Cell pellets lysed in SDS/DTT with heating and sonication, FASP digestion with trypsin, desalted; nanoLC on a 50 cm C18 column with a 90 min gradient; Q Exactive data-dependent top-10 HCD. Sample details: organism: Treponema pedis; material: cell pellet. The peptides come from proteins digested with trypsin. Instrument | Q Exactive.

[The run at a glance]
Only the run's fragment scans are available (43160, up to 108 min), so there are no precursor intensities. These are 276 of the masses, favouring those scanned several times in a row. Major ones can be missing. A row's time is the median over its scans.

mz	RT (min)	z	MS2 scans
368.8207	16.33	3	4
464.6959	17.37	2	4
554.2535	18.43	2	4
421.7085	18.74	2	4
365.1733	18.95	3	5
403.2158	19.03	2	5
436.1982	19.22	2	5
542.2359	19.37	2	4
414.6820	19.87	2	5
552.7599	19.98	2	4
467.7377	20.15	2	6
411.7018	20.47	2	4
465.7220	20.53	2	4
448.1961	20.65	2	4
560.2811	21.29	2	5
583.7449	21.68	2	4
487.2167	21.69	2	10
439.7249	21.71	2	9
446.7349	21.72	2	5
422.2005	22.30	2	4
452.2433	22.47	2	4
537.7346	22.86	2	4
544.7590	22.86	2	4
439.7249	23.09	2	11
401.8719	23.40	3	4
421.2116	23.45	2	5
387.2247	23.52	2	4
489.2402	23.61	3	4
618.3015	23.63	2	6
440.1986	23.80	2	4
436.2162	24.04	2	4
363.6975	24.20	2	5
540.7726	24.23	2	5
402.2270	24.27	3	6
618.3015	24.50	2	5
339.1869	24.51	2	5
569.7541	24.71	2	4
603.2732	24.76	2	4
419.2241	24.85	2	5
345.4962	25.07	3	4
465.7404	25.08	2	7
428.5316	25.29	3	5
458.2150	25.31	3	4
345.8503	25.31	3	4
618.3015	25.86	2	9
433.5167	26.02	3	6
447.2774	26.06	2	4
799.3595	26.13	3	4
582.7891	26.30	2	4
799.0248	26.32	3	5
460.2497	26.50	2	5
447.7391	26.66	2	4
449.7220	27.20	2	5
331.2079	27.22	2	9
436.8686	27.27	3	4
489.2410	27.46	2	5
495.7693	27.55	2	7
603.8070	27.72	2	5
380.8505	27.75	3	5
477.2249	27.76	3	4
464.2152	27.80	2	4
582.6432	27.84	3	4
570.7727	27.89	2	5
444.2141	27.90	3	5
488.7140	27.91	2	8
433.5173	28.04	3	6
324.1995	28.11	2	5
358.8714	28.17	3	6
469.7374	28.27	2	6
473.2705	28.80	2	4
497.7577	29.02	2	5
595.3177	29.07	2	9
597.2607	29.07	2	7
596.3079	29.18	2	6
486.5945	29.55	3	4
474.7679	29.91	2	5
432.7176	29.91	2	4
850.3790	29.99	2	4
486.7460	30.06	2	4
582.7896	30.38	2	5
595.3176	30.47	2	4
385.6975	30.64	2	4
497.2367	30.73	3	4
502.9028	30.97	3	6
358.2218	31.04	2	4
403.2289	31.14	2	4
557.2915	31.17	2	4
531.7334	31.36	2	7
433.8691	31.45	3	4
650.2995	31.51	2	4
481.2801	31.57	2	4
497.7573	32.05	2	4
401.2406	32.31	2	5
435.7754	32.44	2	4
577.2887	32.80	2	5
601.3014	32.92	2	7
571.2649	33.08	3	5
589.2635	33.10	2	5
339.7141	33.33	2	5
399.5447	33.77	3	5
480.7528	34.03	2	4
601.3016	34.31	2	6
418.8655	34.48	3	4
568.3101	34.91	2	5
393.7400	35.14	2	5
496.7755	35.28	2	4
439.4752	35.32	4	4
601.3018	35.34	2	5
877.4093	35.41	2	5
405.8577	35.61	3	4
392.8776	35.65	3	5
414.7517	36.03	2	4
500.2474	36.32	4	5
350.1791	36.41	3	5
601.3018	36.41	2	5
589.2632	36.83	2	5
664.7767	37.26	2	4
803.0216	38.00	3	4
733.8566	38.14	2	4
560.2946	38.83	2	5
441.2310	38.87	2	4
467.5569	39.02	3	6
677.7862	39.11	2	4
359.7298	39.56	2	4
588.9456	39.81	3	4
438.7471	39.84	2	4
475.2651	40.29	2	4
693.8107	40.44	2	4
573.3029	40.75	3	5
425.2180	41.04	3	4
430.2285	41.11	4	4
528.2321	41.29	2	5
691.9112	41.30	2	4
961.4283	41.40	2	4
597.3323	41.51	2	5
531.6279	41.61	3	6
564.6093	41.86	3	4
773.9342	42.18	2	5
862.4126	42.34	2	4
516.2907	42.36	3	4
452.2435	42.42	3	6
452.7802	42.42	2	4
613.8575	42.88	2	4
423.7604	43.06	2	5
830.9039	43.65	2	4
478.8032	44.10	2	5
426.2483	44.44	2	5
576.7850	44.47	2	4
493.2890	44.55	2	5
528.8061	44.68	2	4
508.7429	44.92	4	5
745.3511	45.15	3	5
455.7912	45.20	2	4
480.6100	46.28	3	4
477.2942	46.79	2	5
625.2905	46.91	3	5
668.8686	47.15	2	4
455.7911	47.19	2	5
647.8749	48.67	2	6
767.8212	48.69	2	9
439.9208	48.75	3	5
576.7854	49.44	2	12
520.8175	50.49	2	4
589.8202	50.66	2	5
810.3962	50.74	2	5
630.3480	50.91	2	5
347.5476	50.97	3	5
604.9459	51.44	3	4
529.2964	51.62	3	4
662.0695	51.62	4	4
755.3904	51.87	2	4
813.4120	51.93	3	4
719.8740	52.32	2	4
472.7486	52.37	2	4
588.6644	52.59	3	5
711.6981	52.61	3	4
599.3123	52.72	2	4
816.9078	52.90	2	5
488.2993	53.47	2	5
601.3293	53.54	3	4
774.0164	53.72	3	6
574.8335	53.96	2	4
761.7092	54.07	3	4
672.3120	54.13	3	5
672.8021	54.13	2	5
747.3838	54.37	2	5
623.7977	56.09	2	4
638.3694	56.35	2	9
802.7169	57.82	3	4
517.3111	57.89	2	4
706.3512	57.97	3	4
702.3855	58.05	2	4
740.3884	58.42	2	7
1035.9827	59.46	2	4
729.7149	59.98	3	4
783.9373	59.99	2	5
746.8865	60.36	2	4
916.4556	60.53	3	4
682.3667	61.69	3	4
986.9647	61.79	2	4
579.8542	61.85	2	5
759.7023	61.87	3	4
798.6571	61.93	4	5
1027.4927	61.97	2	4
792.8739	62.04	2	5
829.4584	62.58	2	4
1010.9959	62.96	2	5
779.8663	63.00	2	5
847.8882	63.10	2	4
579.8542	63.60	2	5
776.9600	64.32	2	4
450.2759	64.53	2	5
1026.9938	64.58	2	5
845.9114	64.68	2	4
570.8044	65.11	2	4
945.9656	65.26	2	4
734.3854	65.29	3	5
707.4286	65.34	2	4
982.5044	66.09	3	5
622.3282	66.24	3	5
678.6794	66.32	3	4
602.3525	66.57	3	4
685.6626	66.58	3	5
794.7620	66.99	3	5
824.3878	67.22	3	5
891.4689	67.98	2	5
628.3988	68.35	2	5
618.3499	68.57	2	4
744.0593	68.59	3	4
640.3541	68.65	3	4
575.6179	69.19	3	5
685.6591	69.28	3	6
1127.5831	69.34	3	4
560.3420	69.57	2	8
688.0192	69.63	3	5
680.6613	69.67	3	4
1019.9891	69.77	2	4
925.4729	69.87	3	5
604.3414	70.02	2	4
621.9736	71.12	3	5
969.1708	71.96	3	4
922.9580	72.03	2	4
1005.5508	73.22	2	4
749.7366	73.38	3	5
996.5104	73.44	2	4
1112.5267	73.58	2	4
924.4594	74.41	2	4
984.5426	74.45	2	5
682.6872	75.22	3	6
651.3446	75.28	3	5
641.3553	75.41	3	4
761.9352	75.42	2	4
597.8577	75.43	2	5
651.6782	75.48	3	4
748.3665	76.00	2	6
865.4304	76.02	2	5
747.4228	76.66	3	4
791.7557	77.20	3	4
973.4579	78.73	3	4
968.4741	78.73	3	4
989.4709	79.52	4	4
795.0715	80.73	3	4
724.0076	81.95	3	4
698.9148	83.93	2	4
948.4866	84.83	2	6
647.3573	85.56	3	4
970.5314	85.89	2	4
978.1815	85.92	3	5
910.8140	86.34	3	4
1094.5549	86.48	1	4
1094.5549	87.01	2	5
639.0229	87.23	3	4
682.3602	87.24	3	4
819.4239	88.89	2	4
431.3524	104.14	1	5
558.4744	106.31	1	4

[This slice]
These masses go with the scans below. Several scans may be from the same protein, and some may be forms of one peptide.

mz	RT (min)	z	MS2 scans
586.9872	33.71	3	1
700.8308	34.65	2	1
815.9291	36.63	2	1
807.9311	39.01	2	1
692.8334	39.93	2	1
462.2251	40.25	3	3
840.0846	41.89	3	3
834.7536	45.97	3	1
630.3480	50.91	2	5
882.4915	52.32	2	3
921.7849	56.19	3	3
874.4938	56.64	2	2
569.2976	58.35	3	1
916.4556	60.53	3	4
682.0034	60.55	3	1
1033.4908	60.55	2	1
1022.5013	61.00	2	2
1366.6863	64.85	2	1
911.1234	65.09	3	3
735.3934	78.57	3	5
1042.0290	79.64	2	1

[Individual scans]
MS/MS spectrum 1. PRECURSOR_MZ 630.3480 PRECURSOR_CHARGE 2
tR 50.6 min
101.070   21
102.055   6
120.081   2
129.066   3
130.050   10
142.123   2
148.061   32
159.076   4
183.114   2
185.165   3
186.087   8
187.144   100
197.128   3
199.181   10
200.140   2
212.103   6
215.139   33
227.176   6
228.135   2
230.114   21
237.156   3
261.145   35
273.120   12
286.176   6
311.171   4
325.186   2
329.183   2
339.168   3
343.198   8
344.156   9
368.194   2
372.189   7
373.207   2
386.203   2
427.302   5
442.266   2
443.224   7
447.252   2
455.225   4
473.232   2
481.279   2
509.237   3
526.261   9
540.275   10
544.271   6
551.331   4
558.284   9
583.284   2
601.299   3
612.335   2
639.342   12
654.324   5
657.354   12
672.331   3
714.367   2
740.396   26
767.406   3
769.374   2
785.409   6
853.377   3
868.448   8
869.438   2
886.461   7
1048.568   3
Suggested sequence: TIASGQVTQIIE
Conf.: 99%
Alternatives: none in contention
Source protein: a variant or close relative of Elongation factor Tu (tufA, A0A0B7GXP9, Treponema phagedenis)
Identified fragments:
* 148.061 = y1+
* 261.145 = y2+
* 215.139 = b2+
* 286.176 = b3+
* 373.207 = b4+
* 558.284 = b6+
* 657.354 = b7+
* 886.461 = b9+
* 130.050 = y1-H2O+
* 197.128 = b2-H2O+
* 540.275 = b6-H2O+
* 639.342 = b7-H2O+
* 740.396 = b8-H2O+
* 868.448 = b9-H2O+
* 869.438 = b9-NH3+
* 187.144 = a2+
* 159.076 = int(AS)
* 186.087 = int(GQ)
* 199.181 = int(II-CO)
* 200.140 = int(QV-CO)
* 212.103 = int(TQ-H2O)
* 227.176 = int(II)
* 228.135 = int(QV)
* 230.114 = int(TQ)
* 273.120 = int(SGQ)
* 311.171 = int(QVT-H2O)
* 325.186 = int(TQI-H2O)
* 329.183 = int(QVT)
* 343.198 = int(TQI)
* 344.156 = int(ASGQ)
* 372.189 = int(SGQV)
* 386.203 = int(GQVT)
* 442.266 = int(VTQI)
* 101.070 = immonium Q
* 102.055 = immonium E

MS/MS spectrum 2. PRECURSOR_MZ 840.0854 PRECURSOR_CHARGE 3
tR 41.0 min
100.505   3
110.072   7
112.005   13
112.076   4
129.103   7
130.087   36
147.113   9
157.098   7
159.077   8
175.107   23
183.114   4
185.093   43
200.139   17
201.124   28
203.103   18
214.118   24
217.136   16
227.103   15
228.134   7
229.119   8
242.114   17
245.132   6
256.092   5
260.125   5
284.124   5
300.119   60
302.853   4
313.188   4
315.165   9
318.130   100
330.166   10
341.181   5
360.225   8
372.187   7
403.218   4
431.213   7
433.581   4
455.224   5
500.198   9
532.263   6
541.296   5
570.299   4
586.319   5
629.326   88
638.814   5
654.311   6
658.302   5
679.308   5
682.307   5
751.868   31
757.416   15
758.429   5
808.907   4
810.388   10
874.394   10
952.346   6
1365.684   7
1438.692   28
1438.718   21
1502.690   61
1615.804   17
Suggested sequence: TTDITGTVNLPEGTDM[+15.9949]VKPGDNVK
Conf.: 90%
Alternatives: none in contention
Source protein: a variant or close relative of Elongation factor Tu (tufA, A0A0B7GXP9, Treponema phagedenis)
Identified fragments:
* 147.113 = y1+
* 360.225 = y3+
* 629.326 = y6+
* 315.165 = y6++
* 757.416 = y7+
* 638.814 = y12++
* 751.868 = y14++
* 1615.804 = y15+
* 203.103 = b2+
* 318.130 = b3+
* 431.213 = b4+
* 532.263 = b5+
* 129.103 = y1-H2O+
* 130.087 = y1-NH3+
* 1438.718 = y14-CH4SO+
* 185.093 = b2-H2O+
* 300.119 = b3-H2O+
* 175.107 = a2+
* 403.218 = a4+
* 159.077 = int(TG)
* 183.114 = int(TV-H2O)
* 200.139 = int(NL-CO)
* 201.124 = int(TV)
* 214.118 = int(VN)
* 227.103 = int(PE)
* 228.134 = int(NL)
* 229.119 = int(DI)
* 242.114 = int(TGT-H2O)
* 260.125 = int(TGT)
* 284.124 = int(PEG)
* 330.166 = int(TDI)
* 372.187 = int(GTVN)
* 500.198 = int(PEGTD)

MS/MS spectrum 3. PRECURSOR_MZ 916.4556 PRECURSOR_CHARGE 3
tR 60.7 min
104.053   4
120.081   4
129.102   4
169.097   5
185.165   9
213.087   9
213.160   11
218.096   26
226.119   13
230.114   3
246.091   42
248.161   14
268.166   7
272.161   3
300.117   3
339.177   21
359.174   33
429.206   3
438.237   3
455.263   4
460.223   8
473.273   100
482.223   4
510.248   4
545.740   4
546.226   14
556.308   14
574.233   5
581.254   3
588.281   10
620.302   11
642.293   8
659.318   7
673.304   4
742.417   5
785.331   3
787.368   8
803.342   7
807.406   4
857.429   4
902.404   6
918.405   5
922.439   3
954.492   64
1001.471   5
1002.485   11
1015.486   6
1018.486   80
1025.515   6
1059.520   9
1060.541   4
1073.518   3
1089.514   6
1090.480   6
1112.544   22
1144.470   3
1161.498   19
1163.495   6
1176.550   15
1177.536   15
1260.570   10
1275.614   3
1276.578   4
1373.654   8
Suggested sequence: NMITGAAQMDGAVLVVSAPDSVM[+15.9949]PQTK
Conf.: 99%
Alternatives: none in contention
Source protein: a variant or close relative of Elongation factor Tu (tufA, A0A0B7GXP9, Treponema phagedenis)
Identified fragments:
* 248.161 = y2+
* 473.273 = y4+
* 620.302 = y5+
* 1018.486 = y9+
* 1089.514 = y10+
* 1176.550 = y11+
* 1275.614 = y12+
* 246.091 = b2+
* 359.174 = b3+
* 460.223 = b4+
* 588.281 = b6+
* 659.318 = b7+
* 787.368 = b8+
* 918.405 = b9+
* 1090.480 = b11+
* 1161.498 = b12+
* 1260.570 = b13+
* 1373.654 = b14+
* 129.102 = y1-H2O+
* 455.263 = y4-H2O+
* 556.308 = y5-CH4SO+
* 857.429 = y8-CH4SO+
* 954.492 = y9-CH4SO+
* 1001.471 = y9-NH3+
* 642.293 = b7-NH3+
* 1144.470 = b12-NH3+
* 218.096 = a2+
* 169.097 = int(AP)
* 185.165 = int(VL-CO)
* 213.087 = int(PD)
* 213.160 = int(VL)
* 226.119 = int(PQ)
* 230.114 = int(QT)
* 272.161 = int(ITG)
* 300.117 = int(PDS)
* 546.226 = int(PDSVM[+15.9949])
* 104.053 = immonium M

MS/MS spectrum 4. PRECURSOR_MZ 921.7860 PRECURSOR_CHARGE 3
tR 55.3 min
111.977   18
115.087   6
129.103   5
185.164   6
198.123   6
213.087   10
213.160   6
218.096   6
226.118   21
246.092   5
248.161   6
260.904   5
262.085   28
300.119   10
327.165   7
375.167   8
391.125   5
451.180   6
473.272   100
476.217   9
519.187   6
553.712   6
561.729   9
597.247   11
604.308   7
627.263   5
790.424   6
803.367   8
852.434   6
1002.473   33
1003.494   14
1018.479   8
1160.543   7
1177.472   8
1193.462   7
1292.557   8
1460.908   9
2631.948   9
Compared with scan 3, the neutral mass is about 15.99 Da heavier. Recurring here: that scan's y2+ and y4+. Shifted by that mass: that scan's b2+ to 262.085, b3+ to 375.167, b4+ to 476.217, b8+ to 803.367.
Suggested sequence: NM[+15.9949]ITGAAQM[+15.9949]DGAVLVVSAPDSVMPQTK
Conf.: 90%
Alternatives: none in contention
Source protein: a variant or close relative of Elongation factor Tu (tufA, A0A0B7GXP9, Treponema phagedenis)
Identified fragments:
* 248.161 = y2+
* 473.272 = y4+
* 604.308 = y5+
* 790.424 = y7+
* 1002.473 = y9+
* 1160.543 = y11+
* 262.085 = b2+
* 375.167 = b3+
* 476.217 = b4+
* 803.367 = b8+
* 1292.557 = b13+
* 129.103 = y1-H2O+
* 185.164 = int(VL-CO)
* 198.123 = int(PQ-CO)
* 213.087 = int(PD)
* 213.160 = int(VL)
* 226.118 = int(PQ)
* 300.119 = int(PDS)
* 327.165 = int(PQT)
* 391.125 = int(QM[+15.9949]D)

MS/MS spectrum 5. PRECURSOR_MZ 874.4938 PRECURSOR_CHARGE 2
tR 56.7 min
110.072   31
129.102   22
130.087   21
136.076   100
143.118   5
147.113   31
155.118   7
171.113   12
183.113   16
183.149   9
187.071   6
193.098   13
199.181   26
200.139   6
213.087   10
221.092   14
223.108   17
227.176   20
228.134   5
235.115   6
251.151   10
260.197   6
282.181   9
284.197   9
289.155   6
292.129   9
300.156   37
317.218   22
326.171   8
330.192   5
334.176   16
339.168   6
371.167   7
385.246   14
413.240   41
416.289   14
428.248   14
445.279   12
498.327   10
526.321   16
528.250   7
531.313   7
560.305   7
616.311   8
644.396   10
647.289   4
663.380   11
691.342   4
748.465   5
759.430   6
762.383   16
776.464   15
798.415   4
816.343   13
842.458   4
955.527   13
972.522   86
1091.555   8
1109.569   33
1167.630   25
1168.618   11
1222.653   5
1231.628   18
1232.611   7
Suggested sequence: ILGELIHPIAMDQGLK
Conf.: 99%
Alternatives: none in contention
Source protein: a variant or close relative of Elongation factor Tu (tufA, A0A0B7GXP9, Treponema phagedenis)
Identified fragments:
* 147.113 = y1+
* 260.197 = y2+
* 317.218 = y3+
* 445.279 = y4+
* 560.305 = y5+
* 691.342 = y6+
* 762.383 = y7+
* 972.522 = y9+
* 1109.569 = y10+
* 1222.653 = y11+
* 227.176 = b2+
* 284.197 = b3+
* 413.240 = b4+
* 526.321 = b5+
* 776.464 = b7+
* 129.102 = y1-H2O+
* 130.087 = y1-NH3+
* 428.248 = y4-NH3+
* 199.181 = a2+
* 385.246 = a4+
* 498.327 = a5+
* 187.071 = int(GE)
* 251.151 = int(IH)
* 282.181 = int(PIA)
* 300.156 = int(LGE)
* 528.250 = int(PIAMD)
* 110.072 = immonium H
Likely co-fragmented peptide: IGYANPDLM[+15.9949]DLDVGIK, 2+, precursor 875.44. Ions: b2+ 171.113, b3+ 334.176, y4+ 416.289, y5+ 531.313, b6+ 616.311, y6+ 644.396, y7+ 759.430, y11+ 1231.628

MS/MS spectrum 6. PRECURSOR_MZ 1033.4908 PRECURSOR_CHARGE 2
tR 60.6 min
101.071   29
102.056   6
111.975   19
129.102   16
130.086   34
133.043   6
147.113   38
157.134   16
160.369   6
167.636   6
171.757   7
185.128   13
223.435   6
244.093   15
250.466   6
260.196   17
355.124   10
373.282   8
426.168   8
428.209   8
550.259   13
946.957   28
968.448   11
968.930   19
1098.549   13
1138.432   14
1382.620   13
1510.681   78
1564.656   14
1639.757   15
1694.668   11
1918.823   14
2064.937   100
Suggested sequence: ALQDGAPAEDTAC[+57.0215]IEELLK, carrying a sodium ion in place of a proton (+21.982 Da) at an undetermined site
Conf.: 40%
Alternatives: none in contention
Source protein: a variant or close relative of Elongation factor Tu (tufA, A0A0B7GXP9, Treponema phagedenis), if the peptide is right
Identified fragments:
* 147.113 = y1+
* 260.196 = y2+
* 373.282 = y3+
* 1098.549 = y9+
* 185.128 = b2+
* 428.209 = b4+
* 1564.656 = b15+
* 129.102 = y1-H2O+
* 130.086 = y1-NH3+
* 157.134 = a2+
* 244.093 = int(QD)
* 101.071 = immonium Q
* 102.056 = immonium E
* 133.043 = immonium C(cam)

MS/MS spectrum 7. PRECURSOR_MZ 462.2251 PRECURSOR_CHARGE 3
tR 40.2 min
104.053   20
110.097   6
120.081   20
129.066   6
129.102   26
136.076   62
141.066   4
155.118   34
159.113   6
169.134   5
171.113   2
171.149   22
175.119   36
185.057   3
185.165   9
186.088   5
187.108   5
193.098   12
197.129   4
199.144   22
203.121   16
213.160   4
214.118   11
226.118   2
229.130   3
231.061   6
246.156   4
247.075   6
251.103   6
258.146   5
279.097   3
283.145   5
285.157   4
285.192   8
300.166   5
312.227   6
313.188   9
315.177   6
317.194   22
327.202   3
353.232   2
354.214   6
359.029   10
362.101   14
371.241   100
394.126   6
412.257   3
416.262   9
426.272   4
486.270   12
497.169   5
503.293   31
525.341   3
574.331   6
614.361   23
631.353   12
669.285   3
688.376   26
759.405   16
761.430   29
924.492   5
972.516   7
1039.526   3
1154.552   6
Suggested sequence: VMDDYFKDPVR
Conf.: 99%
Alternatives: none in contention
Source protein: a variant or close relative of Elongation factor Tu (tufA, A0A0B7GXP9, Treponema phagedenis)
Identified fragments:
* 175.119 = y1+
* 371.241 = y3+
* 486.270 = y4+
* 614.361 = y5+
* 761.430 = y6+
* 924.492 = y7+
* 1039.526 = y8+
* 1154.552 = y9+
* 353.232 = y3-H2O+
* 354.214 = y3-NH3+
* 203.121 = a2+
* 169.134 = int(PV-CO)
* 197.129 = int(PV)
* 231.061 = int(DD)
* 247.075 = int(MD)
* 251.103 = int(DY-CO)
* 279.097 = int(DY)
* 362.101 = int(MDD)
* 394.126 = int(DDY)
* 104.053 = immonium M
* 120.081 = immonium F
* 136.076 = immonium Y
Likely co-fragmented peptide: VVIVGGVAGGASVAAR, 3+, precursor 461.61. Ions: b2+ 199.144, y2+ 246.156, b3+ 312.227, y3+ 317.194, y4+ 416.262, y5+ 503.293, b6+ 525.341, y6+ 574.331, y7+ 631.353, y8+ 688.376

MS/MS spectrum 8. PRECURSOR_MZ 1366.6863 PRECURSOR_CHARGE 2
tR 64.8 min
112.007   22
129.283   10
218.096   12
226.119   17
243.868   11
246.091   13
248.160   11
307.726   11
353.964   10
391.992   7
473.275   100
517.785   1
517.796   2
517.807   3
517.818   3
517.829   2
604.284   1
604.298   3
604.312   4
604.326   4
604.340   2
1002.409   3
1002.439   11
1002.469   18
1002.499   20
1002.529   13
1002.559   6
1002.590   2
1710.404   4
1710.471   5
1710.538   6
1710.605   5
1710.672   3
Suggested sequence: NMITGAAQMDGAVLVVSAPDSVMPQTK selected as M+1
Conf.: 60%
Alternatives: none in contention
Source protein: a variant or close relative of Elongation factor Tu (tufA, A0A0B7GXP9, Treponema phagedenis), if the peptide is right
Identified fragments:
* 248.160 = y2+
* 473.275 = y4+
* 604.312 = y5+
* 1002.499 = y9+
* 246.091 = b2+
* 218.096 = a2+
* 226.119 = int(PQ)

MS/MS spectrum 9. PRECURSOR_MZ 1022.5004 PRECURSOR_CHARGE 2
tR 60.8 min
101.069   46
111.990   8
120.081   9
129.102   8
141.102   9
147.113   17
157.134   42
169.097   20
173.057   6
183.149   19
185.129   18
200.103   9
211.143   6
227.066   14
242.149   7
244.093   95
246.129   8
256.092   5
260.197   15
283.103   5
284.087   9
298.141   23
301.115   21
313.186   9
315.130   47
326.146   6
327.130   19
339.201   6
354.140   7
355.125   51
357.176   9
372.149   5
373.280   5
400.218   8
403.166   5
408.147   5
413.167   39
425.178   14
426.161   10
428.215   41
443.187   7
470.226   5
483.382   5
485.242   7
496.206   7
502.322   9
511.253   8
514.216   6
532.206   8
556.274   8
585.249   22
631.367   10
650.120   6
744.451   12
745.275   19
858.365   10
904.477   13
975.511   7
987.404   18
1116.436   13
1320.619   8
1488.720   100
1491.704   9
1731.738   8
Suggested sequence: ALQDGAPAEDTAC[+57.0215]IEELLK
Conf.: 99%
Alternatives: none in contention
Source protein: a variant or close relative of Elongation factor Tu (tufA, A0A0B7GXP9, Treponema phagedenis)
Identified fragments:
* 147.113 = y1+
* 260.197 = y2+
* 373.280 = y3+
* 502.322 = y4+
* 631.367 = y5+
* 744.451 = y6+
* 904.477 = y7+
* 975.511 = y8+
* 1320.619 = y11+
* 1488.720 = y13+
* 185.129 = b2+
* 313.186 = b3+
* 428.215 = b4+
* 485.242 = b5+
* 556.274 = b6+
* 129.102 = y1-H2O+
* 157.134 = a2+
* 400.218 = a4+
* 244.093 = int(DGA)
* 298.141 = int(PAE)
* 301.115 = int(QDG)
* 357.176 = int(LQD)
* 372.149 = int(QDGA)
* 403.166 = int(C[+57.0215]IE)
* 413.167 = int(PAED)
* 514.216 = int(PAEDT)
* 532.206 = int(C[+57.0215]IEE)
* 585.249 = int(PAEDTA)

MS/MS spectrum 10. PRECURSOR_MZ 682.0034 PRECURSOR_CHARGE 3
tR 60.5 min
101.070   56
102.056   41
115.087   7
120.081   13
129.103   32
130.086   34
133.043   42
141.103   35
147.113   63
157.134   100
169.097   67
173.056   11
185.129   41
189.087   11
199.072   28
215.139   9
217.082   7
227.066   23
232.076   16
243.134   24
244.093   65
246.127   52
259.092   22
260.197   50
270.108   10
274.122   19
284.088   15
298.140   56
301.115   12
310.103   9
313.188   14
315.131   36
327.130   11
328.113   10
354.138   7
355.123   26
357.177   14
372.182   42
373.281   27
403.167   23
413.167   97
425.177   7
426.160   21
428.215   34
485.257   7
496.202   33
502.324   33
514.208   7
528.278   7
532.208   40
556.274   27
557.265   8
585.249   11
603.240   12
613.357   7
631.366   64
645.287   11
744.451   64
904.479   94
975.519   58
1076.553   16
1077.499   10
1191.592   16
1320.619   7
The same neutral mass as scan 9, at another charge and at about the same time. Recurring here: scan 9's y1+, y2+, y3+, y4+, y5+, y6+, y7+ and y8+.
Suggested sequence: ALQDGAPAEDTAC[+57.0215]IEELLK
Conf.: 99%
Alternatives: none in contention
Source protein: a variant or close relative of Elongation factor Tu (tufA, A0A0B7GXP9, Treponema phagedenis)
Identified fragments:
* 147.113 = y1+
* 260.197 = y2+
* 373.281 = y3+
* 502.324 = y4+
* 631.366 = y5+
* 744.451 = y6+
* 904.479 = y7+
* 975.519 = y8+
* 1191.592 = y10+
* 185.129 = b2+
* 313.188 = b3+
* 428.215 = b4+
* 556.274 = b6+
* 129.103 = y1-H2O+
* 130.086 = y1-NH3+
* 613.357 = y5-H2O+
* 157.134 = a2+
* 528.278 = a6+
* 141.103 = int(AP-CO)
* 169.097 = int(AP)
* 173.056 = int(DG)
* 189.087 = int(DT-CO)
* 199.072 = int(DT-H2O)
* 215.139 = int(IE-CO)
* 217.082 = int(DT)
* 232.076 = int(AC[+57.0215])
* 243.134 = int(IE)
* 244.093 = int(QD)
* 246.127 = int(C[+57.0215]I-CO)
* 259.092 = int(EE)
* 274.122 = int(C[+57.0215]I)
* 298.140 = int(PAE)
* 301.115 = int(QDG)
* 357.177 = int(LQD)
* 403.167 = int(C[+57.0215]IE)
* 413.167 = int(PAED)
* 532.208 = int(C[+57.0215]IEE)
* 585.249 = int(PAEDTA)
* 101.070 = immonium Q
* 102.056 = immonium E
* 133.043 = immonium C(cam)

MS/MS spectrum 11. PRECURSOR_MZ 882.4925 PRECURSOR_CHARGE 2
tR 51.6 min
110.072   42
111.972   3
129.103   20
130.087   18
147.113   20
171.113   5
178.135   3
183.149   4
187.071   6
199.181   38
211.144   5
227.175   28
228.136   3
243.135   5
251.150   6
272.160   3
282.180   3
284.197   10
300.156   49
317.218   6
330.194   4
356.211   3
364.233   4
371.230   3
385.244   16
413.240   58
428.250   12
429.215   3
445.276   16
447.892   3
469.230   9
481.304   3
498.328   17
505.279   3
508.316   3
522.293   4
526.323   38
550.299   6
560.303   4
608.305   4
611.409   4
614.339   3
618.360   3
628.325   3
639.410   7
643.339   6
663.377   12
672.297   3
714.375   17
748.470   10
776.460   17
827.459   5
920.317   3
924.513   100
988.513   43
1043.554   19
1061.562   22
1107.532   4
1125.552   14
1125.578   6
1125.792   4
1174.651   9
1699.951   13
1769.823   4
Against scan 5, this peptide measures about 16.00 Da heavier. The peaks in common include that scan's b3+, b4+, b5+, b7+, y1+, y3+, y4+ and y5+. Moved by the same mass: that scan's y9+ to 988.513, y10+ to 1125.578.
Suggested sequence: ILGELIHPIAM[+15.9949]DQGLK
Conf.: 99%
Alternatives: none in contention
Source protein: a variant or close relative of Elongation factor Tu (tufA, A0A0B7GXP9, Treponema phagedenis)
Identified fragments:
* 147.113 = y1+
* 317.218 = y3+
* 445.276 = y4+
* 560.303 = y5+
* 988.513 = y9+
* 1125.578 = y10+
* 227.175 = b2+
* 284.197 = b3+
* 413.240 = b4+
* 526.323 = b5+
* 639.410 = b6+
* 776.460 = b7+
* 129.103 = y1-H2O+
* 130.087 = y1-NH3+
* 428.250 = y4-NH3+
* 643.339 = y6-CH4SO+
* 714.375 = y7-CH4SO+
* 827.459 = y8-CH4SO+
* 924.513 = y9-CH4SO+
* 1174.651 = y11-CH4SO+
* 508.316 = b5-H2O+
* 199.181 = a2+
* 385.244 = a4+
* 498.328 = a5+
* 611.409 = a6+
* 748.470 = a7+
* 171.113 = int(LG)
* 183.149 = int(PI-CO)
* 187.071 = int(GE)
* 211.144 = int(PI)
* 243.135 = int(EL)
* 251.150 = int(IH)
* 282.180 = int(PIA)
* 300.156 = int(LGE)
* 364.233 = int(LIH)
* 429.215 = int(PIAM[+15.9949])
* 672.297 = int(PIAM[+15.9949]DQ)
* 110.072 = immonium H

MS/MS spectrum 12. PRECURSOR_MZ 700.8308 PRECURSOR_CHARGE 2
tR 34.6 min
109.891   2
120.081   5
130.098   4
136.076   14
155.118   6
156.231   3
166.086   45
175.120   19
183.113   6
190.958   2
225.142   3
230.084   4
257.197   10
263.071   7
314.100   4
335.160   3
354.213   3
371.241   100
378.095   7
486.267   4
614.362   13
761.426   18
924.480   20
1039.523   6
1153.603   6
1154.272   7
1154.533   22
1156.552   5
Compared with scan 7, this peptide measures about 15.99 Da heavier. The peaks in common include scan 7's y1+, y3+, y4+, y5+, y6+, y7+, y8+ and y9+.
Suggested sequence: VM[+15.9949]DDYFKDPVR
Conf.: 99%
Alternatives: none in contention
Source protein: a variant or close relative of Elongation factor Tu (tufA, A0A0B7GXP9, Treponema phagedenis)
Identified fragments:
* 175.120 = y1+
* 371.241 = y3+
* 486.267 = y4+
* 614.362 = y5+
* 761.426 = y6+
* 924.480 = y7+
* 1039.523 = y8+
* 1154.533 = y9+
* 354.213 = y3-NH3+
* 183.113 = b2-CH4SO+
* 263.071 = int(M[+15.9949]D)
* 378.095 = int(M[+15.9949]DD)
* 120.081 = immonium F
* 136.076 = immonium Y

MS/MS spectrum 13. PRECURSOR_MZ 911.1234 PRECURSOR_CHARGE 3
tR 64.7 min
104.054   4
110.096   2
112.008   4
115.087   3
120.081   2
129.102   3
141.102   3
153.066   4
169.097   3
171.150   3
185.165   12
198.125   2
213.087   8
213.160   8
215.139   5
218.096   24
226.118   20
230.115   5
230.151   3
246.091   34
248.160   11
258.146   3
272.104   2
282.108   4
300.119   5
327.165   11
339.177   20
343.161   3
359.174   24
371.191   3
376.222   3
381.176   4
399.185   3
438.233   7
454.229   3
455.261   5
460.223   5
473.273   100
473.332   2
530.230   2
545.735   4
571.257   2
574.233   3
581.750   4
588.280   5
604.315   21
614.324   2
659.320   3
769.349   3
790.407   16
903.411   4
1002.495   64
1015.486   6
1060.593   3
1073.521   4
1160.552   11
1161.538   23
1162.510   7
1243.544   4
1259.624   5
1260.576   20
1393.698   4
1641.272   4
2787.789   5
Relative to scan 3, this peptide measures about 16.00 Da lighter. The peaks in common include scan 3's b2+, b3+, b4+, b6+, b7+, b13+, y2+ and y4+. Moved by the same mass: that scan's y5+ to 604.315, y9+ to 1002.495, y10+ to 1073.521, y11+ to 1160.552, y12+ to 1259.624.
Suggested sequence: NMITGAAQMDGAVLVVSAPDSVMPQTK
Conf.: 99%
Alternatives: none in contention
Source protein: a variant or close relative of Elongation factor Tu (tufA, A0A0B7GXP9, Treponema phagedenis)
Identified fragments:
* 248.160 = y2+
* 376.222 = y3+
* 473.273 = y4+
* 604.315 = y5+
* 790.407 = y7+
* 1002.495 = y9+
* 1073.521 = y10+
* 1160.552 = y11+
* 1259.624 = y12+
* 246.091 = b2+
* 359.174 = b3+
* 460.223 = b4+
* 588.280 = b6+
* 659.320 = b7+
* 1260.576 = b13+
* 129.102 = y1-H2O+
* 230.151 = y2-H2O+
* 455.261 = y4-H2O+
* 571.257 = b6-NH3+
* 1243.544 = b13-NH3+
* 218.096 = a2+
* 141.102 = int(AP-CO)
* 169.097 = int(AP)
* 185.165 = int(VL-CO)
* 198.125 = int(PQ-CO)
* 213.087 = int(PD)
* 213.160 = int(VL)
* 215.139 = int(IT)
* 226.118 = int(PQ)
* 230.115 = int(QT)
* 258.146 = int(VSA)
* 282.108 = int(PDS-H2O)
* 300.119 = int(PDS)
* 327.165 = int(PQT)
* 343.161 = int(DGAV)
* 399.185 = int(PDSV)
* 530.230 = int(PDSVM)
* 104.054 = immonium M

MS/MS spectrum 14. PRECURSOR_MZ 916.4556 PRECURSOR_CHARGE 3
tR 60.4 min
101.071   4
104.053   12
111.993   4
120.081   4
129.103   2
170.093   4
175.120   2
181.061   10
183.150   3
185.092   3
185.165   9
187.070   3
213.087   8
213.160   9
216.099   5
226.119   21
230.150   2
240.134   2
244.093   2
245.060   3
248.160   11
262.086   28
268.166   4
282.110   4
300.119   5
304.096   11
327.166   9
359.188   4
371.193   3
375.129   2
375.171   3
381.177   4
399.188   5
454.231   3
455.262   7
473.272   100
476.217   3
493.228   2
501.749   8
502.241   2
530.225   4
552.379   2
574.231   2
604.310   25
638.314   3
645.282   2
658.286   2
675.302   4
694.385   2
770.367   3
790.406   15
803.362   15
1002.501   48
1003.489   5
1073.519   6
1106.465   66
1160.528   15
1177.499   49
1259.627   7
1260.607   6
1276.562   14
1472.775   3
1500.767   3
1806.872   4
Compared with scan 4, this peptide measures about 15.99 Da lighter. The peaks in common include that scan's b2+, b3+, b4+, b8+, y2+, y4+, y5+ and y7+. Shifted by that mass: that scan's b13+ to 1276.562.
Suggested sequence: NM[+15.9949]ITGAAQMDGAVLVVSAPDSVMPQTK
Conf.: 99%
Alternatives: none in contention
Source protein: a variant or close relative of Elongation factor Tu (tufA, A0A0B7GXP9, Treponema phagedenis)
Identified fragments:
* 248.160 = y2+
* 473.272 = y4+
* 604.310 = y5+
* 790.406 = y7+
* 1002.501 = y9+
* 501.749 = y9++
* 1073.519 = y10+
* 1259.627 = y12+
* 262.086 = b2+
* 375.171 = b3+
* 476.217 = b4+
* 675.302 = b7+
* 803.362 = b8+
* 1106.465 = b11+
* 1177.499 = b12+
* 1276.562 = b13+
* 129.103 = y1-H2O+
* 230.150 = y2-H2O+
* 359.188 = y3-NH3+
* 455.262 = y4-H2O+
* 493.228 = y9-NH3++
* 245.060 = b2-NH3+
* 658.286 = b7-NH3+
* 185.092 = int(PD-CO)
* 185.165 = int(VL-CO)
* 213.087 = int(PD)
* 213.160 = int(VL)
* 226.119 = int(PQ)
* 244.093 = int(DGA)
* 282.110 = int(PDS-H2O)
* 300.119 = int(PDS)
* 304.096 = int(MDG)
* 327.166 = int(PQT)
* 399.188 = int(PDSV)
* 530.225 = int(PDSVM)
* 101.071 = immonium Q
* 104.053 = immonium M

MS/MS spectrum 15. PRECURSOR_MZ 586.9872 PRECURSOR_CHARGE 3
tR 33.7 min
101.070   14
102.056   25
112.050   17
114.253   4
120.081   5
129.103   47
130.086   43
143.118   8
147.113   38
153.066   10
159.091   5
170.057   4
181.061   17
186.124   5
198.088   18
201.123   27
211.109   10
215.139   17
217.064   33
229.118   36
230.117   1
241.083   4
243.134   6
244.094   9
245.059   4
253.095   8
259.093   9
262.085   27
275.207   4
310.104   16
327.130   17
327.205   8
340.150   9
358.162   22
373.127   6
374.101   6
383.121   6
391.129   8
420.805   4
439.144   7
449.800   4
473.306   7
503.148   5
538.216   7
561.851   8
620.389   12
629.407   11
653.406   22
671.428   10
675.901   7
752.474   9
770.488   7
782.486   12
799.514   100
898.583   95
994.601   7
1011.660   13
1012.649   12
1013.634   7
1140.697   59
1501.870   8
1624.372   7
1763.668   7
Suggested sequence: M[+15.9949]NEEVEIVGIRPTKK
Conf.: 99%
Alternatives: none in contention
Source protein: a variant or close relative of Elongation factor Tu (tufA, A0A0B7GXP9, Treponema phagedenis)
Identified fragments:
* 147.113 = y1+
* 275.207 = y2+
* 473.306 = y4+
* 629.407 = y5+
* 799.514 = y7+
* 898.583 = y8+
* 449.800 = y8++
* 1011.660 = y9+
* 1140.697 = y10+
* 620.389 = y11++
* 262.085 = b2+
* 391.129 = b3+
* 129.103 = y1-H2O+
* 130.086 = y1-NH3+
* 782.486 = y7-NH3+
* 561.851 = y10-H2O++
* 675.901 = y12-H2O++
* 198.088 = b2-CH4SO+
* 245.059 = b2-NH3+
* 327.130 = b3-CH4SO+
* 374.101 = b3-NH3+
* 503.148 = b4-NH3+
* 201.123 = int(EV-CO)
* 211.109 = int(EV-H2O)
* 215.139 = int(EI-CO)
* 229.118 = int(EV)
* 241.083 = int(EE-H2O)
* 243.134 = int(EI)
* 244.094 = int(NE)
* 259.093 = int(EE)
* 340.150 = int(EEV-H2O)
* 358.162 = int(EEV)
* 102.056 = immonium E

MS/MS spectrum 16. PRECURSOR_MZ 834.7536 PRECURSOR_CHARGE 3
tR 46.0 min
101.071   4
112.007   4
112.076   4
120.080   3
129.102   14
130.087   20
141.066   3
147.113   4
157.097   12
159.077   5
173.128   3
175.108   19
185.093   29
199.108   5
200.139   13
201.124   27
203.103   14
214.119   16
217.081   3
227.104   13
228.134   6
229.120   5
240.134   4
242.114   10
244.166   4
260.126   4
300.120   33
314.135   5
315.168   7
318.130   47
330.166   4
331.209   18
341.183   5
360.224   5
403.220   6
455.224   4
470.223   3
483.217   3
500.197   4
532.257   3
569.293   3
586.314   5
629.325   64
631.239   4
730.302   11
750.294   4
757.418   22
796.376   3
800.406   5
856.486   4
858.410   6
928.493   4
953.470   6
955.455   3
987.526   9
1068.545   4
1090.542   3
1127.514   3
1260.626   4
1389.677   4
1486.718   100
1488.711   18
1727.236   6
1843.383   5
Relative to scan 2, this peptide measures about 16.00 Da lighter. Shared peaks include scan 2's b2+, b3+, b5+, y1+, y3+, y6+, y6++ and y7+.
Suggested sequence: TTDITGTVNLPEGTDMVKPGDNVK
Conf.: 99%
Alternatives: none in contention
Source protein: a variant or close relative of Elongation factor Tu (tufA, A0A0B7GXP9, Treponema phagedenis)
Identified fragments:
* 147.113 = y1+
* 360.224 = y3+
* 629.325 = y6+
* 315.168 = y6++
* 757.418 = y7+
* 856.486 = y8+
* 987.526 = y9+
* 1260.626 = y12+
* 1389.677 = y13+
* 1486.718 = y14+
* 800.406 = y15++
* 203.103 = b2+
* 318.130 = b3+
* 532.257 = b5+
* 129.102 = y1-H2O+
* 130.087 = y1-NH3+
* 185.093 = b2-H2O+
* 300.120 = b3-H2O+
* 175.108 = a2+
* 141.066 = int(TG-H2O)
* 159.077 = int(TG)
* 173.128 = int(TV-CO)
* 199.108 = int(PE-CO)
* 200.139 = int(NL-CO)
* 201.124 = int(TV)
* 214.119 = int(VN)
* 217.081 = int(TD)
* 227.104 = int(PE)
* 228.134 = int(NL)
* 229.120 = int(DI)
* 242.114 = int(TGT-H2O)
* 260.126 = int(TGT)
* 330.166 = int(TDI)
* 483.217 = int(PGDNV)
* 500.197 = int(PEGTD)
* 631.239 = int(PEGTDM)

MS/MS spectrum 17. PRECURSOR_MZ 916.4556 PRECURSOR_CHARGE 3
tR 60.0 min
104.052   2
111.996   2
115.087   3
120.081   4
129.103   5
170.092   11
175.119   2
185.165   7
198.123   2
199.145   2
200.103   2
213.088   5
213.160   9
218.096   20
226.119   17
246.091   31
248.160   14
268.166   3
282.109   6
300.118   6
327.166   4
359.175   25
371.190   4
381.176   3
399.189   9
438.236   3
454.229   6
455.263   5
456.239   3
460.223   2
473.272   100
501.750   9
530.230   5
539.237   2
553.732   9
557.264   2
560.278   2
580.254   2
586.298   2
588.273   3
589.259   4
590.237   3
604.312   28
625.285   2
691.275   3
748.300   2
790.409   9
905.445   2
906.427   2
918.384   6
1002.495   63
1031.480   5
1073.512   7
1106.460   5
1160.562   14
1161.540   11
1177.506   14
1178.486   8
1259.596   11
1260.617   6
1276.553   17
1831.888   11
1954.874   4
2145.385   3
Same precursor as scan 3. A modification may sit on another residue here, which would move the fragments between the two sites. Shared peaks include scan 3's b2+, b3+, b4+, b6+, y2+ and y4+.
Suggested sequence: NMITGAAQM[+15.9949]DGAVLVVSAPDSVMPQTK
Conf.: 99%
Alternatives: none in contention
Source protein: a variant or close relative of Elongation factor Tu (tufA, A0A0B7GXP9, Treponema phagedenis)
Identified fragments:
* 248.160 = y2+
* 473.272 = y4+
* 604.312 = y5+
* 790.409 = y7+
* 905.445 = y8+
* 1002.495 = y9+
* 501.750 = y9++
* 1160.562 = y11+
* 246.091 = b2+
* 359.175 = b3+
* 460.223 = b4+
* 588.273 = b6+
* 1106.460 = b11+
* 1177.506 = b12+
* 1276.553 = b13+
* 129.103 = y1-H2O+
* 455.263 = y4-H2O+
* 456.239 = y4-NH3+
* 586.298 = y5-H2O+
* 218.096 = a2+
* 185.165 = int(VL-CO)
* 198.123 = int(PQ-CO)
* 199.145 = int(VV)
* 200.103 = int(AQ)
* 213.088 = int(PD)
* 213.160 = int(VL)
* 226.119 = int(PQ)
* 282.109 = int(PDS-H2O)
* 300.118 = int(PDS)
* 327.166 = int(PQT)
* 399.189 = int(PDSV)
* 530.230 = int(PDSVM)
* 104.052 = immonium M

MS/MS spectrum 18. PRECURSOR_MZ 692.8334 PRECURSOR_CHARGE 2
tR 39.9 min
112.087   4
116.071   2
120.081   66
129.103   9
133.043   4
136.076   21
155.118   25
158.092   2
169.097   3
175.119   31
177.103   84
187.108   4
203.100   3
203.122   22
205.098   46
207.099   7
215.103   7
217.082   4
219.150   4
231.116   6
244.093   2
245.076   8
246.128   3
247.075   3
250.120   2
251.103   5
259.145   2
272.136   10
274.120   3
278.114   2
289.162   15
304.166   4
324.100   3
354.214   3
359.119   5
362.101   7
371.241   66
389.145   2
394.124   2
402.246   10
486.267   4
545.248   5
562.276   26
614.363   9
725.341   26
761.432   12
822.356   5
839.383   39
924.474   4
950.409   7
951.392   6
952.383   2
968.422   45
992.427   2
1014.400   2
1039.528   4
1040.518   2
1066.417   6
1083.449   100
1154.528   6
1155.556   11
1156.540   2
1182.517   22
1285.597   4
Same neutral mass as scan 7, at another charge and at about the same time. The peaks in common include that scan's y1+, y3+, y4+, y5+, y6+ and y8+.
Suggested sequence: VMDDYFKDPVR
Conf.: 99%
Alternatives: none in contention
Source protein: a variant or close relative of Elongation factor Tu (tufA, A0A0B7GXP9, Treponema phagedenis)
Identified fragments:
* 175.119 = y1+
* 371.241 = y3+
* 486.267 = y4+
* 614.363 = y5+
* 761.432 = y6+
* 1039.528 = y8+
* 1285.597 = y10+
* 231.116 = b2+
* 158.092 = y1-NH3+
* 354.214 = y3-NH3+
* 203.122 = a2+
* 362.101 = int(MDD)
* 394.124 = int(DDY)
* 112.087 = immonium R-NH3
* 120.081 = immonium F
* 136.076 = immonium Y

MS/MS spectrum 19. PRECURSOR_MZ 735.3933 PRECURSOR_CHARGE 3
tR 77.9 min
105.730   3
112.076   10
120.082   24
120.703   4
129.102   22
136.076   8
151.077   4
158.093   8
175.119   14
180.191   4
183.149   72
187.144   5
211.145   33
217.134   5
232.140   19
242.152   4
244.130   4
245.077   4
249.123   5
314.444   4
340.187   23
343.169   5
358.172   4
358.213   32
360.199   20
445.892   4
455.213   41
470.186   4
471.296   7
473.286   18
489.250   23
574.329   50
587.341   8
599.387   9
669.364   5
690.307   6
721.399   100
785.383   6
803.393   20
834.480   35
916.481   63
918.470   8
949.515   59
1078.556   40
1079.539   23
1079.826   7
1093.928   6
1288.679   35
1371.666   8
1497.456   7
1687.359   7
Suggested sequence: DSDKPFLLPIEDIFTIQGR
Conf.: 99%
Alternatives: none in contention
Source protein: a variant or close relative of Elongation factor Tu (tufA, A0A0B7GXP9, Treponema phagedenis)
Identified fragments:
* 175.119 = y1+
* 232.140 = y2+
* 360.199 = y3+
* 473.286 = y4+
* 574.329 = y5+
* 721.399 = y6+
* 834.480 = y7+
* 949.515 = y8+
* 1078.556 = y9+
* 1288.679 = y11+
* 690.307 = b6+
* 803.393 = b7+
* 916.481 = b8+
* 158.093 = y1-NH3+
* 343.169 = y3-NH3+
* 785.383 = b7-H2O+
* 183.149 = int(LP-CO)
* 211.145 = int(LP)
* 242.152 = int(IQ)
* 244.130 = int(DK)
* 245.077 = int(ED)
* 249.123 = int(FT)
* 340.187 = int(PIE)
* 358.213 = int(PFL)
* 455.213 = int(PIED)
* 471.296 = int(PFLL)
* 120.082 = immonium F

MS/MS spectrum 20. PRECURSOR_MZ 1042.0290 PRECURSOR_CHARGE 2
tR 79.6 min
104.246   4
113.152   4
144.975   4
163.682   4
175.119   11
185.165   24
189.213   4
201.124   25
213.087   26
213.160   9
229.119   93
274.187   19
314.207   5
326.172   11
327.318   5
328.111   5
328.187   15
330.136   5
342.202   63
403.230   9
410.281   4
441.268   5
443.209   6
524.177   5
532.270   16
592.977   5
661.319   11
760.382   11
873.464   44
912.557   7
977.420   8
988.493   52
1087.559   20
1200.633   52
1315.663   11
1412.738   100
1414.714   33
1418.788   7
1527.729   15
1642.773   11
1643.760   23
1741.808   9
Suggested sequence: IDLVDDPDLVDLVEEEVR
Conf.: 99%
Alternatives: none in contention
Source protein: a variant or close relative of Elongation factor Tu (tufA, A0A0B7GXP9, Treponema phagedenis)
Identified fragments:
* 175.119 = y1+
* 274.187 = y2+
* 403.230 = y3+
* 532.270 = y4+
* 661.319 = y5+
* 760.382 = y6+
* 873.464 = y7+
* 988.493 = y8+
* 1087.559 = y9+
* 1200.633 = y10+
* 1315.663 = y11+
* 1412.738 = y12+
* 1527.729 = y13+
* 1642.773 = y14+
* 229.119 = b2+
* 342.202 = b3+
* 441.268 = b4+
* 201.124 = a2+
* 314.207 = a3+
* 185.165 = int(LV-CO)
* 213.087 = int(DP)
* 213.160 = int(LV)
* 326.172 = int(PDL)
* 328.111 = int(DDP)
* 328.187 = int(DLV)
* 443.209 = int(DLVD)

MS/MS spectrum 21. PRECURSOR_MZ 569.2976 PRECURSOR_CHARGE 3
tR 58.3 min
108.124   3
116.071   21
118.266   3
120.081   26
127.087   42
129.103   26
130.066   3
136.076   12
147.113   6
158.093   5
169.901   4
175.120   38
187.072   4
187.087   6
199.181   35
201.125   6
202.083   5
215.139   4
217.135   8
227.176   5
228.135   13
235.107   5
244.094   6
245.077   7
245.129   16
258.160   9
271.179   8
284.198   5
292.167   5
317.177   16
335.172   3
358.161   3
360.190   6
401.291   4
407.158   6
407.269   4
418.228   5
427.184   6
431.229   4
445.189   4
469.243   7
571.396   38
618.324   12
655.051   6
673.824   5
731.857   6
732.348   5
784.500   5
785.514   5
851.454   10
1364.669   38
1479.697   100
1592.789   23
Suggested sequence: LLDEGEAGDNVGLLLR with a sodium ion in place of a proton (+21.982 Da) (unlocalised)
Conf.: 90%
Alternatives: none in contention
Source protein: a variant or close relative of Elongation factor Tu (tufA, A0A0B7GXP9, Treponema phagedenis)
Identified fragments:
* 175.120 = y1+
* 401.291 = y3+
* 571.396 = y5+
* 784.500 = y7+
* 618.324 = y12++
* 1364.669 = y13+
* 1479.697 = y14+
* 1592.789 = y15+
* 227.176 = b2+
* 158.093 = y1-NH3+
* 271.179 = y2-NH3+
* 673.824 = y13-H2O++
* 731.857 = y14-NH3++
* 199.181 = a2+
* 187.072 = int(EG)
* 244.094 = int(AGD)
* 245.077 = int(DE)
* 284.198 = int(GLL)
* 358.161 = int(LDE)

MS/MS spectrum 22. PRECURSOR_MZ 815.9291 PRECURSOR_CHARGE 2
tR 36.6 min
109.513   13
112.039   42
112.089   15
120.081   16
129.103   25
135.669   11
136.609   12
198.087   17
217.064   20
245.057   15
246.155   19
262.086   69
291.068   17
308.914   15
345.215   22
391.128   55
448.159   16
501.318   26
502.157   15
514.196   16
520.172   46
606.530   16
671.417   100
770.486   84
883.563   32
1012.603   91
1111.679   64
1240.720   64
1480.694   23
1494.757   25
Compared with scan 15, the neutral mass is about 128.10 Da lighter. Recurring here: scan 15's b2+ and b3+. Moved by the same mass: that scan's y4+ to 345.215 (y3+ here), y5+ to 501.318 (y4+ here), y7+ to 671.417 (y6+ here), y8+ to 770.486 (y7+ here), y9+ to 883.563 (y8+ here).
Suggested sequence: M[+15.9949]NEEVEIVGIRPTK
Conf.: 99%
Alternatives: none in contention
Source protein: a variant or close relative of Elongation factor Tu (tufA, A0A0B7GXP9, Treponema phagedenis)
Identified fragments:
* 345.215 = y3+
* 501.318 = y4+
* 671.417 = y6+
* 770.486 = y7+
* 883.563 = y8+
* 1012.603 = y9+
* 1111.679 = y10+
* 1240.720 = y11+
* 262.086 = b2+
* 391.128 = b3+
* 520.172 = b4+
* 129.103 = y1-H2O+
* 198.087 = b2-CH4SO+
* 245.057 = b2-NH3+
* 502.157 = b4-H2O+

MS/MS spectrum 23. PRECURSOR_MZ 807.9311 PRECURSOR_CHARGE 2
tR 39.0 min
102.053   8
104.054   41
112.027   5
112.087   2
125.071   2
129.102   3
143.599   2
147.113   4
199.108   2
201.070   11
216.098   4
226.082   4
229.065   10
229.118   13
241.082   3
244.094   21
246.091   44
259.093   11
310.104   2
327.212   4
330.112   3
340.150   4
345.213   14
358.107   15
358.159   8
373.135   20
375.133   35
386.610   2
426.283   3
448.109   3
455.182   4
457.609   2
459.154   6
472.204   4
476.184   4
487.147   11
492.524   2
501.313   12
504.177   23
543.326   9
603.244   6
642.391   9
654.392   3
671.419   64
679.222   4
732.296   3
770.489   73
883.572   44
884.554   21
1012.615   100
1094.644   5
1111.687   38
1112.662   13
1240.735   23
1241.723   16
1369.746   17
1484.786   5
Relative to scan 22, this peptide measures about 16.00 Da lighter. Shared peaks include scan 22's y3+, y4+, y6+, y7+, y8+, y9+, y10+ and y11+. Moved by the same mass: scan 22's b2+ to 246.091, b3+ to 375.133, b4+ to 504.177.
Suggested sequence: MNEEVEIVGIRPTK
Conf.: 99%
Alternatives: none in contention
Source protein: a variant or close relative of Elongation factor Tu (tufA, A0A0B7GXP9, Treponema phagedenis)
Identified fragments:
* 147.113 = y1+
* 345.213 = y3+
* 501.313 = y4+
* 671.419 = y6+
* 770.489 = y7+
* 883.572 = y8+
* 1012.615 = y9+
* 1111.687 = y10+
* 1240.735 = y11+
* 246.091 = b2+
* 375.133 = b3+
* 504.177 = b4+
* 603.244 = b5+
* 129.102 = y1-H2O+
* 654.392 = y6-NH3+
* 229.065 = b2-NH3+
* 358.107 = b3-NH3+
* 487.147 = b4-NH3+
* 476.184 = a4+
* 199.108 = int(PT)
* 216.098 = int(NE-CO)
* 226.082 = int(NE-H2O)
* 229.118 = int(EV)
* 241.082 = int(EE-H2O)
* 244.094 = int(NE)
* 259.093 = int(EE)
* 327.212 = int(GIR)
* 340.150 = int(EEV-H2O)
* 358.159 = int(EEV)
* 373.135 = int(NEE)
* 426.283 = int(VGIR)
* 472.204 = int(NEEV)
* 102.053 = immonium E
* 104.054 = immonium M
* 112.087 = immonium R-NH3

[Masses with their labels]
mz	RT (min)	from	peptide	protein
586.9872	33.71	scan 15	M[+15.9949]NEEVEIVGIRPTKK	a variant or close relative of tufA
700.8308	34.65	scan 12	VM[+15.9949]DDYFKDPVR	a variant or close relative of tufA
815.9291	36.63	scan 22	M[+15.9949]NEEVEIVGIRPTK	a variant or close relative of tufA
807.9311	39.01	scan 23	MNEEVEIVGIRPTK	a variant or close relative of tufA
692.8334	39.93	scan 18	VMDDYFKDPVR	a variant or close relative of tufA
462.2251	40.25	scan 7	VMDDYFKDPVR	a variant or close relative of tufA
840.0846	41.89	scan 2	TTDITGTVNLPEGTDM[+15.9949]VKPGDNVK	a variant or close relative of tufA
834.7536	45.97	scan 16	TTDITGTVNLPEGTDMVKPGDNVK	a variant or close relative of tufA
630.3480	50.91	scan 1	TIASGQVTQIIE	a variant or close relative of tufA
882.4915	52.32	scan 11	ILGELIHPIAM[+15.9949]DQGLK	a variant or close relative of tufA
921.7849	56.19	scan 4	NM[+15.9949]ITGAAQM[+15.9949]DGAVLVVSAPDSVMPQTK	a variant or close relative of tufA
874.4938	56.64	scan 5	ILGELIHPIAMDQGLK	a variant or close relative of tufA
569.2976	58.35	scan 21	LLDEGEAGDNVGLLLR, carrying a sodium ion in place of a proton (+21.982 Da) at an undetermined site	a variant or close relative of tufA
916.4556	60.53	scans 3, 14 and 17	NMITGAAQMDGAVLVVSAPDSVM[+15.9949]PQTK	a variant or close relative of tufA
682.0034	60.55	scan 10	ALQDGAPAEDTAC[+57.0215]IEELLK	a variant or close relative of tufA
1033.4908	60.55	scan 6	ALQDGAPAEDTAC[+57.0215]IEELLK and a sodium ion in place of a proton (+21.982 Da), position not fixed by the fragments (only a guess)	a variant or close relative of tufA, if the peptide is right
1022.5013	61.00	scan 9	ALQDGAPAEDTAC[+57.0215]IEELLK	a variant or close relative of tufA
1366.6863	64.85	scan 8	NMITGAAQMDGAVLVVSAPDSVMPQTK selected as M+1 (uncertain)	a variant or close relative of tufA, if the peptide is right
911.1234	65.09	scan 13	NMITGAAQMDGAVLVVSAPDSVMPQTK	a variant or close relative of tufA
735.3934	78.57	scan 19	DSDKPFLLPIEDIFTIQGR	a variant or close relative of tufA
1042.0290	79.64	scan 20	IDLVDDPDLVDLVEEEVR	a variant or close relative of tufA

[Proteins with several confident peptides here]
- Scans 1, 2, 3, 4, 5, 7, 9, 10, 11, 12, 13, 14, 15, 16, 17, 18, 19, 20, 21, 22 and 23: 11 peptides of Elongation factor Tu (tufA, A0A0B7GXP9, Treponema phagedenis) or of its close relatives. Scans 6 and 8 may belong here too.